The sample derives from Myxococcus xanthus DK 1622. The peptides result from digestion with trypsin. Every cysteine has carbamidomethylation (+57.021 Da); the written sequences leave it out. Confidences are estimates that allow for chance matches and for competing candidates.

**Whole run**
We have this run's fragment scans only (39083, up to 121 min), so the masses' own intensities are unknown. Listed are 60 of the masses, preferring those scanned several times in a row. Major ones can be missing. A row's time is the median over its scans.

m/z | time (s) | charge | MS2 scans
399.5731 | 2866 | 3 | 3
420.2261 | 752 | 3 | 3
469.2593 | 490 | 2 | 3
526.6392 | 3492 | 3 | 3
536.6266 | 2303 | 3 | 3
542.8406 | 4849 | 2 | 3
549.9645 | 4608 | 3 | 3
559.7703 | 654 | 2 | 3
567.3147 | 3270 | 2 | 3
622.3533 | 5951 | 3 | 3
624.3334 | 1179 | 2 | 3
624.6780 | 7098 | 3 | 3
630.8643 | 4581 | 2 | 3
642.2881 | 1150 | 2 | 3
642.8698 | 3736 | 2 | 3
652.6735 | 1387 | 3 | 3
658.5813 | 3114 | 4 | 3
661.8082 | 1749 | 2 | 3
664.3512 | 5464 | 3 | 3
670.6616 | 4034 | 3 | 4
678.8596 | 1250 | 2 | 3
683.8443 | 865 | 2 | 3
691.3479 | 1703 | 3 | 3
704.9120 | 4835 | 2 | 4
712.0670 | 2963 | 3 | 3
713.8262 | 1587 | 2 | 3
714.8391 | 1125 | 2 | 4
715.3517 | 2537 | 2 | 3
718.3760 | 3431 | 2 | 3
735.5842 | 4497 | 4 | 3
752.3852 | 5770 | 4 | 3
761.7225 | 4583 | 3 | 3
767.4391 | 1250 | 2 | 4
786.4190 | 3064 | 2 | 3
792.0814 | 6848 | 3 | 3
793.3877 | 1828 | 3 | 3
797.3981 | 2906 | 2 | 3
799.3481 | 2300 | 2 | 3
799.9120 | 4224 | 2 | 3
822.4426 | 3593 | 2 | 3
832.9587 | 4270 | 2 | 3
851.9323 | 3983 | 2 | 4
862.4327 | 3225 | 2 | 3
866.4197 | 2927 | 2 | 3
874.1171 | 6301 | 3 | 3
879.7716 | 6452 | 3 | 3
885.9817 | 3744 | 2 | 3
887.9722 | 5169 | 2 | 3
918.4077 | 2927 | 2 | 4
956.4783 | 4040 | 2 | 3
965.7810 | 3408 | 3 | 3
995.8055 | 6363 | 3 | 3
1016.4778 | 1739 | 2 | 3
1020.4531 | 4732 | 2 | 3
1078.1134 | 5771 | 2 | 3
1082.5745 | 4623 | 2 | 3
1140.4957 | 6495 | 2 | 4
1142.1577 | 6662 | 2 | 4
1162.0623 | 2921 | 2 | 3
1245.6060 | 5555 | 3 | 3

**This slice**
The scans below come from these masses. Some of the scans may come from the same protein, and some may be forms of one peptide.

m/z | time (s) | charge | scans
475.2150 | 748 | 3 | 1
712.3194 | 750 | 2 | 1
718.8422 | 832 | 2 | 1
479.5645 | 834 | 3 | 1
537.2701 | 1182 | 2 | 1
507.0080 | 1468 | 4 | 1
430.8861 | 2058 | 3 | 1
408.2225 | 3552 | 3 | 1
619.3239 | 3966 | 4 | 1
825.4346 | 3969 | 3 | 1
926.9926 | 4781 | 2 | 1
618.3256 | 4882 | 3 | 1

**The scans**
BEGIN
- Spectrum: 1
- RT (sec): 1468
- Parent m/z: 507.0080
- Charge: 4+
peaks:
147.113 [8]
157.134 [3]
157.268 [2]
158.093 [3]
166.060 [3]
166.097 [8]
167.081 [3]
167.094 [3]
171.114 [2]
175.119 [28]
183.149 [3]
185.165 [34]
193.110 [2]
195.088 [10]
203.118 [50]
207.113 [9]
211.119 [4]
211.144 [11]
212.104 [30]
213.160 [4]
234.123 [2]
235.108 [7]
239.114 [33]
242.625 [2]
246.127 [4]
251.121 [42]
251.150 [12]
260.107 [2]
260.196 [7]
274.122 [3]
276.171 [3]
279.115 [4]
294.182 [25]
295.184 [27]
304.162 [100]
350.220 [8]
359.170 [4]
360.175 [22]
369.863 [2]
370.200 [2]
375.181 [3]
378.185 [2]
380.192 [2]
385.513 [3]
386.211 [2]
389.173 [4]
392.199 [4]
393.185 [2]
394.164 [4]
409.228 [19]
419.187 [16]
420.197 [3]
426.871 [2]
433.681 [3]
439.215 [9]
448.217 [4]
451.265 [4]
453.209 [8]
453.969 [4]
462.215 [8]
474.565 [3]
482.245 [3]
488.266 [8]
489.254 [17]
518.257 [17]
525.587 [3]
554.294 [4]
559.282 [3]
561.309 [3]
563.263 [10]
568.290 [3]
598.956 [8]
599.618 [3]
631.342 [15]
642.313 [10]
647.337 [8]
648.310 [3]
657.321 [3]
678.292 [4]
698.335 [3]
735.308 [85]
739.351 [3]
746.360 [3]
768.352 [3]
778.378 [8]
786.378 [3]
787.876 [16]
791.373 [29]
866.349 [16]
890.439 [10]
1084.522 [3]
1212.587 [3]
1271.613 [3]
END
Peptide matches:
1. VLHTPGHAQGHVCLVDER - 99%
Matched peaks:
mz,ion
158.09,y1-NH3
175.12,y1
185.17,a2
213.16,b2
251.12,y4-NH3^2
304.16,y2
350.22,b3
393.19,internal HTPG
419.19,y3
451.27,b4
453.97,y16^4
518.26,y4
525.59,y14^3
559.28,b11-H2O^2
568.29,b11^2
631.34,y5
642.31,y11^2
739.35,y13^2
787.88,y14^2
791.37,y6
890.44,y7
1084.52,y9
1212.59,y10

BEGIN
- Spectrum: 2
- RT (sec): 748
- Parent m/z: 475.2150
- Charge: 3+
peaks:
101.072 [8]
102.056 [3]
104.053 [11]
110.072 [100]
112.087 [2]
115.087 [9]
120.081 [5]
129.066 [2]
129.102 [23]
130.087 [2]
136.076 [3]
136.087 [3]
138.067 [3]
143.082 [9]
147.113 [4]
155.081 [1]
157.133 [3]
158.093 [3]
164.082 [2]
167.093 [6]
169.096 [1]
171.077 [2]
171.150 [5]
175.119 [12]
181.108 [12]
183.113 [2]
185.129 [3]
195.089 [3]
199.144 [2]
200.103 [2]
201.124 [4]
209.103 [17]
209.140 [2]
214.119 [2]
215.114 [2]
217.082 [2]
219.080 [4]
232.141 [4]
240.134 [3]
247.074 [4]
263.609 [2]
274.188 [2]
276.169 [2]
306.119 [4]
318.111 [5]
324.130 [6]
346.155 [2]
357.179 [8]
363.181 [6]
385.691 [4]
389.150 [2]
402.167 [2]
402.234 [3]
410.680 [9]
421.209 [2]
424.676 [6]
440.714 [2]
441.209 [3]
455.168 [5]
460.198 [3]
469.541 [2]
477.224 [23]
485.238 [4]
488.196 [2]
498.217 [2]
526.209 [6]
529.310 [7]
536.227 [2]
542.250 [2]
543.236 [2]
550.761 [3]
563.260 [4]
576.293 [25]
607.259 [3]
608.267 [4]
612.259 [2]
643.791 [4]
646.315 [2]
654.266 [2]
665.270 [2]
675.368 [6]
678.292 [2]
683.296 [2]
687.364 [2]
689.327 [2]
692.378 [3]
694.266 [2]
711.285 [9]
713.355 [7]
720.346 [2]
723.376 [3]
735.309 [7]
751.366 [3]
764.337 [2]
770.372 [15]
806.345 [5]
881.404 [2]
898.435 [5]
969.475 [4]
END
Peptide matches:
1. HADMAQGHVNMGR - 99%
Matched peaks:
mz,ion
101.07,imm Q
104.05,imm M
110.07,imm H
112.09,imm R-NH3
158.09,y1-NH3
167.09,internal GH-CO
175.12,y1
181.11,a2
195.09,internal GH
200.10,internal AQ
209.10,b2
214.12,internal VN
215.11,y2-NH3
219.08,internal DM-CO
232.14,y2
247.07,internal DM
263.61,b5^2
306.12,b3-H2O
318.11,internal ADM
324.13,b3
346.16,y3-NH3
357.18,y6^2
363.18,y3
385.69,y7^2
389.15,internal ADMA
424.68,b8^2
441.21,y8-NH3^2
455.17,b4
460.20,y4-NH3
469.54,prec-NH3^3
477.22,y4
485.24,y9^2
526.21,b5
542.25,y10-NH3^2
550.76,y10^2
576.29,y5
608.27,y11^2
643.79,y12^2
654.27,b6
683.30,a7
694.27,b7-NH3
711.29,b7
713.36,y6
770.37,y7
881.40,y8-NH3
898.44,y8
969.48,y9

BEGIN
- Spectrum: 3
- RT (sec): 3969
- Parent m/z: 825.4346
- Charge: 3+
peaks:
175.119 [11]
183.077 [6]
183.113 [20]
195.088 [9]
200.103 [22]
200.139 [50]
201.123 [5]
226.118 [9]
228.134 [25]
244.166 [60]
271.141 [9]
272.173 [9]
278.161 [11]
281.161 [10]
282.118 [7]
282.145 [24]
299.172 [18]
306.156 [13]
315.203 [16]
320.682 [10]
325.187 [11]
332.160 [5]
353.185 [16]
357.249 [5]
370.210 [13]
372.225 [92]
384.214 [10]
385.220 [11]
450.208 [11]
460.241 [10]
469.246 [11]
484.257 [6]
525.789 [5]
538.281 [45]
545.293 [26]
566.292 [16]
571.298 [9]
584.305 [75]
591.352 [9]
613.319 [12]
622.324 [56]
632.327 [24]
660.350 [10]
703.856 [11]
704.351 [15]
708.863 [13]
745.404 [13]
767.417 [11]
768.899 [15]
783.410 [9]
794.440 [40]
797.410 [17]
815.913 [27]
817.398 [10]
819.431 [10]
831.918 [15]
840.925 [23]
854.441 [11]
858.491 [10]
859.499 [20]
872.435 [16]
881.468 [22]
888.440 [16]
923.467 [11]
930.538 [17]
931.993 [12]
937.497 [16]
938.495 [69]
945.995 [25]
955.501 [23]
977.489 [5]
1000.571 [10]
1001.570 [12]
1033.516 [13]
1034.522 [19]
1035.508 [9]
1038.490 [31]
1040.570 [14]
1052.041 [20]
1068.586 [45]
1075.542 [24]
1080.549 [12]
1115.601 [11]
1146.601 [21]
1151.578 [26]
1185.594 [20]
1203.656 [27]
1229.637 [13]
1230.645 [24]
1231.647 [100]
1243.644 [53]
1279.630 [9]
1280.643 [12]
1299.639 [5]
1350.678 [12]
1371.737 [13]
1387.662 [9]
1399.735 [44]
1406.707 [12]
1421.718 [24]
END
Peptide matches:
1. LRDWPVSTLYPAHGSPIPDGPAK - 99%
Matched peaks:
mz,ion
195.09,internal HG
200.14,y2-H2O
201.12,y2-NH3
226.12,internal GPA
282.12,internal HGS
306.16,internal PAH
315.20,y3
332.16,internal YPA
372.23,y4
384.21,b6^2
385.22,b3
450.21,internal PAHGS
469.25,y5-H2O
525.79,b9-H2O^2
538.28,y11^2
566.29,y6-H2O
571.30,b4
584.31,y6
613.32,y13-H2O^2
622.32,y13^2
703.86,y14^2
767.42,b6
768.90,b13^2
794.44,y8
797.41,b14^2
819.43,prec-H2O^3
831.92,b15-H2O^2
840.93,b15^2
881.47,y9
937.50,b8-H2O
938.50,y10
946.00,b17^2
955.50,b8
1052.04,b19^2
1068.59,b9
1075.54,y11
1080.55,b20^2
1146.60,y12
1203.66,a10
1231.65,b10
1243.64,y13
1371.74,a12
1399.74,b12
1406.71,y14
Probably mixed in: MTWDNAALLSPETAK, charge 2, m/z 824.40; its peaks: y5 545.29, y6 632.33, y7 745.40, y8 858.49, y10 1000.57, y12 1229.64

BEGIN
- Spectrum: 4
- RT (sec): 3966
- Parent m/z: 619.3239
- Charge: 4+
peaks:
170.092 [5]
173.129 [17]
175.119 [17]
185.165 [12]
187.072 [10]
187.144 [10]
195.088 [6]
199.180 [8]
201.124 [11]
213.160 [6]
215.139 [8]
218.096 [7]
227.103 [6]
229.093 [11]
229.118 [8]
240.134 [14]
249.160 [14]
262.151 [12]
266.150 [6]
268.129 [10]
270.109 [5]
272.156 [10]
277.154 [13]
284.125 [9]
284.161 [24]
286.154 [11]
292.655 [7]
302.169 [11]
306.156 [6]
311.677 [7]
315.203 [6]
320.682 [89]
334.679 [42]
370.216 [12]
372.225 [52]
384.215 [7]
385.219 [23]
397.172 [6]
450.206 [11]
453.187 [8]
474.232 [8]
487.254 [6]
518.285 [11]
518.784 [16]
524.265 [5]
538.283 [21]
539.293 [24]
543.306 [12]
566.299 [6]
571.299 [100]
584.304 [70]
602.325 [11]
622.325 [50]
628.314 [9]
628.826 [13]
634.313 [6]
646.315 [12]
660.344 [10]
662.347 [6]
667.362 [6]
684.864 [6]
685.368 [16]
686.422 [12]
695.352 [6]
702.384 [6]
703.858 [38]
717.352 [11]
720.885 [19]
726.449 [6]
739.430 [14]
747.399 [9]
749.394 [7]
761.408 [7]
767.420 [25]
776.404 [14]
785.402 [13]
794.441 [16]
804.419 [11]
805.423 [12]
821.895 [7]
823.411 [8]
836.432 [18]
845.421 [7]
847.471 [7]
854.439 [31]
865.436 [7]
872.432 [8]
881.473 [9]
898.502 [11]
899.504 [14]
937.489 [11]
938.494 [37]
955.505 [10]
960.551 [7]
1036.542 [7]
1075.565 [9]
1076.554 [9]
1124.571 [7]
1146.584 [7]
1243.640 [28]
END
The same neutral mass as scan 3, at another charge and at about the same time. Recurring here: that scan's y9, y10, y11, y11^2, y12, y13, y13^2 and y14^2.
Peptide matches:
1. LRDWPVSTLYPAHGSPIPDGPAK - 99%
Matched peaks:
mz,ion
187.14,internal TL-CO
195.09,internal HG
201.12,y2-NH3
215.14,internal TL
249.16,internal LY-CO
266.15,internal PVS-H2O
270.11,internal PDG
277.15,internal LY
284.16,internal PVS
286.15,b4^2
292.66,y6^2
302.17,internal STL
306.16,internal PAH
315.20,y3
334.68,b5^2
372.23,y4
384.22,b6^2
385.22,b3
450.21,internal PAHGS
487.25,y5
538.28,y11^2
543.31,a4
566.30,y6-H2O
571.30,b4
584.30,y6
622.33,y13^2
703.86,y14^2
739.43,a6
767.42,b6
794.44,y8
881.47,y9
937.49,b8-H2O
938.49,y10
955.51,b8
1036.54,y20-H2O^2
1075.57,y11
1146.58,y12
1243.64,y13

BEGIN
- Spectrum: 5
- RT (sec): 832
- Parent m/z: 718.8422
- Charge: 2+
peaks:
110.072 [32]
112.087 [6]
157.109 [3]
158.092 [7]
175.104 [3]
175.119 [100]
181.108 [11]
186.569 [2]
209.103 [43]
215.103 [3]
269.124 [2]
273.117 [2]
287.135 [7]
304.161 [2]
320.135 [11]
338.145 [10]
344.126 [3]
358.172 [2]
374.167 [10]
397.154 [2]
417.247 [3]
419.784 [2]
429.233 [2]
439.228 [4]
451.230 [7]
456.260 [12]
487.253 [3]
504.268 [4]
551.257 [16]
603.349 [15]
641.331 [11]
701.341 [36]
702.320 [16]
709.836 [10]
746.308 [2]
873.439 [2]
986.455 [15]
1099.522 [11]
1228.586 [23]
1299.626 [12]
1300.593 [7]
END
Peptide matches:
1. HAELSEEGGAPPSR - 99%
Matched peaks:
mz,ion
110.07,imm H
112.09,imm R-NH3
157.11,y1-H2O
158.09,y1-NH3
175.12,y1
181.11,a2
209.10,b2
320.14,b3-H2O
338.15,b3
439.23,y4-NH3
451.23,b4
456.26,y4
641.33,y7
709.84,prec-H2O^2
986.46,y10
1099.52,y11
1228.59,y12
1299.63,y13

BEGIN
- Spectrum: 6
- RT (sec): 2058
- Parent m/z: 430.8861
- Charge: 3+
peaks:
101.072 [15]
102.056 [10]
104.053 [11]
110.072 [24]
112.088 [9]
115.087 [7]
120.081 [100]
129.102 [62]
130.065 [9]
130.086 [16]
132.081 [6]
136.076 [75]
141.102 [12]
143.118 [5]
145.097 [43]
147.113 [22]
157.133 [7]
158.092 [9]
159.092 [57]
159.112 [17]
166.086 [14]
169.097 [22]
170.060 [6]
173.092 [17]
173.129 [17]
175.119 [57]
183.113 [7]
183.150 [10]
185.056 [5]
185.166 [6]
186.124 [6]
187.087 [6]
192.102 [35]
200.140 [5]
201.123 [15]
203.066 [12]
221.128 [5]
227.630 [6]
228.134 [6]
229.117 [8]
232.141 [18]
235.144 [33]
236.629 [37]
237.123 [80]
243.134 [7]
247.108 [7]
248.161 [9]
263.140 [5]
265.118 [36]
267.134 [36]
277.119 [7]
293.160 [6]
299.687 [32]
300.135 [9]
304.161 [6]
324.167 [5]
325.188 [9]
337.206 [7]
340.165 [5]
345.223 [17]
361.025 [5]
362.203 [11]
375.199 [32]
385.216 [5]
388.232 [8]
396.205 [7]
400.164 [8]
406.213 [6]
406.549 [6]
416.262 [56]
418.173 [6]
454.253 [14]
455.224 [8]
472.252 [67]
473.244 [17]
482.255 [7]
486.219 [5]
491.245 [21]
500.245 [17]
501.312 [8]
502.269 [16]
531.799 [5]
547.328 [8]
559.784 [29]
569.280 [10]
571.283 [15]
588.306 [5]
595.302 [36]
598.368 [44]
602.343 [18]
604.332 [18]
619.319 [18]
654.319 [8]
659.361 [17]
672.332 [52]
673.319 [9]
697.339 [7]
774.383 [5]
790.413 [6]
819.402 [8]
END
Peptide matches:
1. TADRLDFPAER - 99%
Matched peaks:
mz,ion
102.06,imm E
112.09,imm R-NH3
120.08,imm F
145.10,a2
158.09,y1-NH3
173.09,b2
175.12,y1
236.63,y4^2
304.16,y2
375.20,y3
455.22,y4-NH3
472.25,y4
500.25,internal DRLD
502.27,y8^2
559.78,y9^2
595.30,y10^2
619.32,y5
654.32,b6-H2O
672.33,b6
819.40,b7

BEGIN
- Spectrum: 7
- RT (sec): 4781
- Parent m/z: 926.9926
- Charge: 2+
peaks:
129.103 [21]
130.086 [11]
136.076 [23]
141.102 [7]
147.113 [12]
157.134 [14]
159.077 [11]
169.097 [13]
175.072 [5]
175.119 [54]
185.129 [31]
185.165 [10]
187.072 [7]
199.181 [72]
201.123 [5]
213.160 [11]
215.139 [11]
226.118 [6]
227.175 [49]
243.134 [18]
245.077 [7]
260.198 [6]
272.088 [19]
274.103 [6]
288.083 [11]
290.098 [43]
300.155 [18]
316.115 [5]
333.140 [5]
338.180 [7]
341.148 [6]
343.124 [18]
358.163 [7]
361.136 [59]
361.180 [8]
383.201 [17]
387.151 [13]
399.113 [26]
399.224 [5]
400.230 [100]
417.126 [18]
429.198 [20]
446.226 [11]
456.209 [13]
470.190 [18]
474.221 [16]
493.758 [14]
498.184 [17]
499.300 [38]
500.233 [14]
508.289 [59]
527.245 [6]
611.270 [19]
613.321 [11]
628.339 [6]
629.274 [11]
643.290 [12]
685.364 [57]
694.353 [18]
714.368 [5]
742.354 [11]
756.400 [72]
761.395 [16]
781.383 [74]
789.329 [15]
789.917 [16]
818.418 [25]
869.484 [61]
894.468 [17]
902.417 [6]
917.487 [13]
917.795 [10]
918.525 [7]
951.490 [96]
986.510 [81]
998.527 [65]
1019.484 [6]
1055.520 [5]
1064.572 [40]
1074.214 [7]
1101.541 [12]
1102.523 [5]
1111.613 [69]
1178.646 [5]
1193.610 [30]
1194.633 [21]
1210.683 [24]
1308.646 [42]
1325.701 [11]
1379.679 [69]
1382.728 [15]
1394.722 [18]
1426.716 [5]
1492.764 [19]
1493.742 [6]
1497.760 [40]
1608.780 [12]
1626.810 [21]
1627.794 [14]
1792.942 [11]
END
Peptide matches:
1. LLEDGDVLELAGEVPQR - 90%
Matched peaks:
mz,ion
175.12,y1
199.18,a2
227.18,b2
288.08,internal DGD
358.16,internal LED
383.20,y3-NH3
387.15,internal DGDV
400.23,y3
417.13,internal EDGD
499.30,y4
628.34,y5
643.29,b6
685.36,y6
714.37,a7
742.35,b7
756.40,y7
869.48,y8
998.53,y9
1111.61,y10
1210.68,y11
1325.70,y12
1382.73,y13
1497.76,y14
1608.78,y15-H2O
1626.81,y15
Probably mixed in: SSDALADELGISADGLYR, charge 2, m/z 926.95; its peaks: b2 175.07, b3 290.10, y2 338.18, b4 361.14, b5 474.22, y4 508.29, y6 694.35, y7 781.38, b8 789.33, y8 894.47, b9 902.42, y9 951.49, y10 1064.57, y11 1193.61, y12 1308.65, y13 1379.68, y14 1492.76

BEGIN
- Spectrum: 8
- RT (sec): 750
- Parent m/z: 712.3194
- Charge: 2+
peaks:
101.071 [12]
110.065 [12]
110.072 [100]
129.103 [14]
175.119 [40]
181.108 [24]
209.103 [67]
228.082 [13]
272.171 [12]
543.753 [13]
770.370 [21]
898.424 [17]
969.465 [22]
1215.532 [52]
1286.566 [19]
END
Same neutral mass as scan 2, at another charge and at about the same time. The peaks in common include scan 2's b2, y1, y7, y8 and y9.
Peptide matches:
1. HADMAQGHVNMGR - 99%
Matched peaks:
mz,ion
101.07,imm Q
110.07,imm H
175.12,y1
181.11,a2
209.10,b2
770.37,y7
898.42,y8
969.47,y9
1215.53,y11
1286.57,y12

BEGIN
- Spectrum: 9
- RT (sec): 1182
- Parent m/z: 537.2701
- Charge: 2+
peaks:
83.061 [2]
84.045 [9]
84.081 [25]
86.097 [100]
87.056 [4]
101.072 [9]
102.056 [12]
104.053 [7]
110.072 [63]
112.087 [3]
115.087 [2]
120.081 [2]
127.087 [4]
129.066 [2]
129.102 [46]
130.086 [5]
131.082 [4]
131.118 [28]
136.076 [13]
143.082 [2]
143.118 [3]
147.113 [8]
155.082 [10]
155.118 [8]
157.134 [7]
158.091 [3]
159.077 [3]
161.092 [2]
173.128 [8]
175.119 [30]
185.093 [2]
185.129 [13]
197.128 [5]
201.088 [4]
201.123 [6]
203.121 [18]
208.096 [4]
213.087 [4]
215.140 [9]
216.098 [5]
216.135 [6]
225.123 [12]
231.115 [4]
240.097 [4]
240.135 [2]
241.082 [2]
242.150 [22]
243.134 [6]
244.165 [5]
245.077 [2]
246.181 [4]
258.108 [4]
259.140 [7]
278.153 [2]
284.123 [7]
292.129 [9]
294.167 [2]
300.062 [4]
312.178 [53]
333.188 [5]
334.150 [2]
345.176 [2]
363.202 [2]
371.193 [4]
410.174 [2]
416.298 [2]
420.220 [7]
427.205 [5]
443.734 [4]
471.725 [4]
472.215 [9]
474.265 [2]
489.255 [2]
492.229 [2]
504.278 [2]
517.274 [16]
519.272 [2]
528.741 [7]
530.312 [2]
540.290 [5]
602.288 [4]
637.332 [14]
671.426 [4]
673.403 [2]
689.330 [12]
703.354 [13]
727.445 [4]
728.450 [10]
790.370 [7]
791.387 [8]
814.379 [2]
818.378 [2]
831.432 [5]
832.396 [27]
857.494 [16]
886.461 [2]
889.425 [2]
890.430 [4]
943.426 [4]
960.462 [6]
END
Peptide matches:
1. LQEYLDHR - 90%
Matched peaks:
mz,ion
84.05,imm E-H2O
86.10,imm L/I
101.07,imm Q
102.06,imm E
110.07,imm H
112.09,imm R-NH3
136.08,imm Y
158.09,y1-NH3
175.12,y1
225.12,b2-NH3
240.10,internal QE-H2O
242.15,b2
258.11,internal QE
294.17,y2-H2O
312.18,y2
371.19,b3
410.17,y3-NH3
427.21,y3
471.73,y7-H2O^2
472.22,y7-NH3^2
540.29,y4
703.35,y5
814.38,y6-H2O
832.40,y6
943.43,y7-NH3
960.46,y7

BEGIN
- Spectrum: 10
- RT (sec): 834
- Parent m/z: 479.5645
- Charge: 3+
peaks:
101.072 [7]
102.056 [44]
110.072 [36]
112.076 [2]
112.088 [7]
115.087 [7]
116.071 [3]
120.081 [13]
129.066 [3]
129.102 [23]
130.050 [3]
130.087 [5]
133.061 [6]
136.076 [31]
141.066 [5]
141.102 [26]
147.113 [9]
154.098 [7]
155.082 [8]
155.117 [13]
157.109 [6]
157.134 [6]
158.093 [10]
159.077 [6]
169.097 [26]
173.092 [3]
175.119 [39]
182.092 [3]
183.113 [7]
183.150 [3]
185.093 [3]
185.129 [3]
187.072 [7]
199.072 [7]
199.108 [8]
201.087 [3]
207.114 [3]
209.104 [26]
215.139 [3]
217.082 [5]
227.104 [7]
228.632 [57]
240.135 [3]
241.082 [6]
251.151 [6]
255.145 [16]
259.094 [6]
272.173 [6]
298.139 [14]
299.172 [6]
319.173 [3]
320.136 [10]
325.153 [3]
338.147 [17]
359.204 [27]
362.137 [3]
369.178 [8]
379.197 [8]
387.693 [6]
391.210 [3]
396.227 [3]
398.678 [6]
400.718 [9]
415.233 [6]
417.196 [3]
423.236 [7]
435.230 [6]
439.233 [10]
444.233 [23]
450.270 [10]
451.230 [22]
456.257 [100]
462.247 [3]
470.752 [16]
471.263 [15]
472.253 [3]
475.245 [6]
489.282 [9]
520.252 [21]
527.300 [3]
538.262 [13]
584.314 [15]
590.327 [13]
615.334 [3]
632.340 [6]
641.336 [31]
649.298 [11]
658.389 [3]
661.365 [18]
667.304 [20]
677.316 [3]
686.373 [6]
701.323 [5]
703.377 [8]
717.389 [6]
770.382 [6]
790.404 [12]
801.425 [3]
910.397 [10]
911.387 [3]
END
Same neutral mass as scan 5, at another charge and at about the same time. Recurring here: that scan's b2, b3, b4, y1, y4 and y7.
Peptide matches:
1. HAELSEEGGAPPSR - 98%
Matched peaks:
mz,ion
101.07,internal GA-CO
102.06,imm E
110.07,imm H
112.09,imm R-NH3
129.07,internal GA
141.10,internal AP-CO
157.11,y1-H2O
158.09,y1-NH3
159.08,internal EG-CO
169.10,internal AP
173.09,internal AE-CO
175.12,y1
185.09,internal PS
187.07,internal EG
199.07,internal SE-H2O
201.09,internal AE
209.10,b2
217.08,internal SE
228.63,y4^2
241.08,internal EE-H2O
255.15,y5-H2O^2
259.09,internal EE
320.14,b3-H2O
325.15,b6-H2O^2
338.15,b3
359.20,y3
398.68,b7^2
423.24,a4
439.23,y4-NH3
451.23,b4
456.26,y4
520.25,b5-H2O
527.30,y5
538.26,b5
584.31,y6
641.34,y7
649.30,b6-H2O
667.30,b6
770.38,y8
910.40,b9

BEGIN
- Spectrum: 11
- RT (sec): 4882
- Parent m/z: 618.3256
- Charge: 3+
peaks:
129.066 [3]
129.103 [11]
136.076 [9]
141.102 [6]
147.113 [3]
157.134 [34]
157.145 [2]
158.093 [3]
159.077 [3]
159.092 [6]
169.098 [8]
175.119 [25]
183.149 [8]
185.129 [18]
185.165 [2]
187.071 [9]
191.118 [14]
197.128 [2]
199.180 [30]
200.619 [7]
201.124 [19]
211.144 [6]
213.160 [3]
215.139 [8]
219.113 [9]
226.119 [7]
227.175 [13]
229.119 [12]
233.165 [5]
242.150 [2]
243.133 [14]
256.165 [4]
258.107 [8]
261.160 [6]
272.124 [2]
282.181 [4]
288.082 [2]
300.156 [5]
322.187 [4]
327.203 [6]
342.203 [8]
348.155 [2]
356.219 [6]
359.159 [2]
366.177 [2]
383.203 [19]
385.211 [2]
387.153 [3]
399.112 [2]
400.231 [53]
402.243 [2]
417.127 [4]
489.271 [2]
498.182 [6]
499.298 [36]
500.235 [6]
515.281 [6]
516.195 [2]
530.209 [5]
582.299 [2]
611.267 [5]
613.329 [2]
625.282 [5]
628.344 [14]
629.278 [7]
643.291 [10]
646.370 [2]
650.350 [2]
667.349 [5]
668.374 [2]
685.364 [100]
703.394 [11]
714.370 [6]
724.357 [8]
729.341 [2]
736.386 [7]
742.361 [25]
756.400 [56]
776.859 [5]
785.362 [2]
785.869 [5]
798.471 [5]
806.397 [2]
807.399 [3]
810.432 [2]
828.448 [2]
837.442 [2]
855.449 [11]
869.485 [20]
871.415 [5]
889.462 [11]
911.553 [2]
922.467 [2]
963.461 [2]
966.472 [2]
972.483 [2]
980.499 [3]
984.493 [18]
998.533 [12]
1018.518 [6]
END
Same neutral mass as scan 7, in a different charge state, but 2 min later. Shared peaks include that scan's y1, y3, y4, y5, y6, y7, y8 and y9.
Peptide matches:
1. LLEDGDVLELAGEVPQR - 99%
Matched peaks:
mz,ion
129.07,internal AG
157.13,internal LA-CO
158.09,y1-NH3
159.08,internal GE-CO
175.12,y1
185.13,internal LA
185.17,internal VL-CO
187.07,internal GE
197.13,internal VP
199.18,a2
200.62,y3^2
201.12,internal EV-CO
213.16,internal VL
215.14,internal LE-CO
226.12,internal PQ
227.18,b2
229.12,internal EV
242.15,internal LAG
243.13,internal LE
258.11,internal AGE
272.12,internal GDV
288.08,internal DGD
342.20,internal VLE
356.22,b3
383.20,y3-NH3
385.21,internal GDVL
387.15,internal DGDV
400.23,y3
417.13,internal EDGD
499.30,y4
625.28,b6-H2O
628.34,y5
643.29,b6
667.35,y6-H2O
685.36,y6
714.37,a7
724.36,b7-H2O
742.36,b7
756.40,y7
837.44,b8-H2O
855.45,b8
869.49,y8
966.47,b9-H2O
984.49,b9
998.53,y9

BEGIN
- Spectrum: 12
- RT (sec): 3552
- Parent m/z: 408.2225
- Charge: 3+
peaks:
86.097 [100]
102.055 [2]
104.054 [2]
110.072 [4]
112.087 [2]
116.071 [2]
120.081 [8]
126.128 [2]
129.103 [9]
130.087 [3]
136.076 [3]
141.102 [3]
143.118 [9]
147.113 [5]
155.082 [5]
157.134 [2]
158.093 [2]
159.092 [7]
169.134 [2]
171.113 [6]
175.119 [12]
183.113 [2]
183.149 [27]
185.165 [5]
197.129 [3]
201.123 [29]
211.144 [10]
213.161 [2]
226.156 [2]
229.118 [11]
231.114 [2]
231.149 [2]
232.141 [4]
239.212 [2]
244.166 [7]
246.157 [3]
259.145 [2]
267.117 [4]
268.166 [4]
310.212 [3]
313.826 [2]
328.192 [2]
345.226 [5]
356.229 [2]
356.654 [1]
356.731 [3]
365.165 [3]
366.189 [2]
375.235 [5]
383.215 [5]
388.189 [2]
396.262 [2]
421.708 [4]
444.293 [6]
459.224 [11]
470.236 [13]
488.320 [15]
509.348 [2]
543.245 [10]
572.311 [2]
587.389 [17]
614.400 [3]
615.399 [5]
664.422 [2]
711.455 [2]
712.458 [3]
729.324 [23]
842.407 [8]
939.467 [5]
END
Peptide matches:
1. LGIPLWCHAR - 99%
Matched peaks:
mz,ion
86.10,imm L/I
110.07,imm H
112.09,imm R-NH3
143.12,a2
158.09,y1-NH3
159.09,imm W
171.11,b2
175.12,y1
183.15,internal IP-CO
211.14,internal IP
246.16,y2
268.17,internal GIP
313.83,y7^3
356.65,y5-NH3^2
365.17,y5^2
366.19,y3-NH3
383.22,y3
421.71,y6^2
470.24,y7^2
543.25,y4
729.32,y5
842.41,y6
939.47,y7
Probably mixed in: KAPVLPGIVIGR, charge 3, m/z 407.27; its peaks: y2 232.14, y3 345.23, b4 396.26, y4 444.29, b5 509.35, y6 614.40, y7 711.46

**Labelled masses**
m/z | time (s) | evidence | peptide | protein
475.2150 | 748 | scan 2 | HADMAQGHVNMGR | Aha1 domain protein (Q1DEH9)
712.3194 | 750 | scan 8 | HADMAQGHVNMGR | Aha1 domain protein (Q1DEH9)
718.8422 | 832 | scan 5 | HAELSEEGGAPPSR | Aha1 domain protein (Q1DEH9)
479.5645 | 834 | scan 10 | HAELSEEGGAPPSR | Aha1 domain protein (Q1DEH9)
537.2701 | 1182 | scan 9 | LQEYLDHR | Metallo-beta-lactamase family protein (Q1CZT7)
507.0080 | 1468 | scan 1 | VLHTPGHAQGHVCLVDER | Metallo-beta-lactamase family protein (Q1CZT7)
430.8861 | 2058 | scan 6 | TADRLDFPAER | Metallo-beta-lactamase family protein (Q1CZT7)
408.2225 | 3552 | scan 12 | LGIPLWCHAR | Metallo-beta-lactamase family protein (Q1CZT7)
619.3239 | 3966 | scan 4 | LRDWPVSTLYPAHGSPIPDGPAK | Metallo-beta-lactamase family protein (Q1CZT7)
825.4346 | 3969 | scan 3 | LRDWPVSTLYPAHGSPIPDGPAK | Metallo-beta-lactamase family protein (Q1CZT7)
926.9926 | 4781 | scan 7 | LLEDGDVLELAGEVPQR | Metallo-beta-lactamase family protein (Q1CZT7)
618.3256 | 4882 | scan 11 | LLEDGDVLELAGEVPQR | Metallo-beta-lactamase family protein (Q1CZT7)

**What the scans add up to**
- Scans 1, 3, 4, 6, 7, 9, 11 and 12: 6 peptides of Metallo-beta-lactamase family protein (MXAN_5949, Q1CZT7). These scans cover residues 140-177, 180-197 and 232-262 of its 326 residues.
- Scans 2, 5, 8 and 10: 2 peptides of Aha1 domain protein (MXAN_0676, Q1DEH9). These scans cover residues 66-92 of its 186 residues.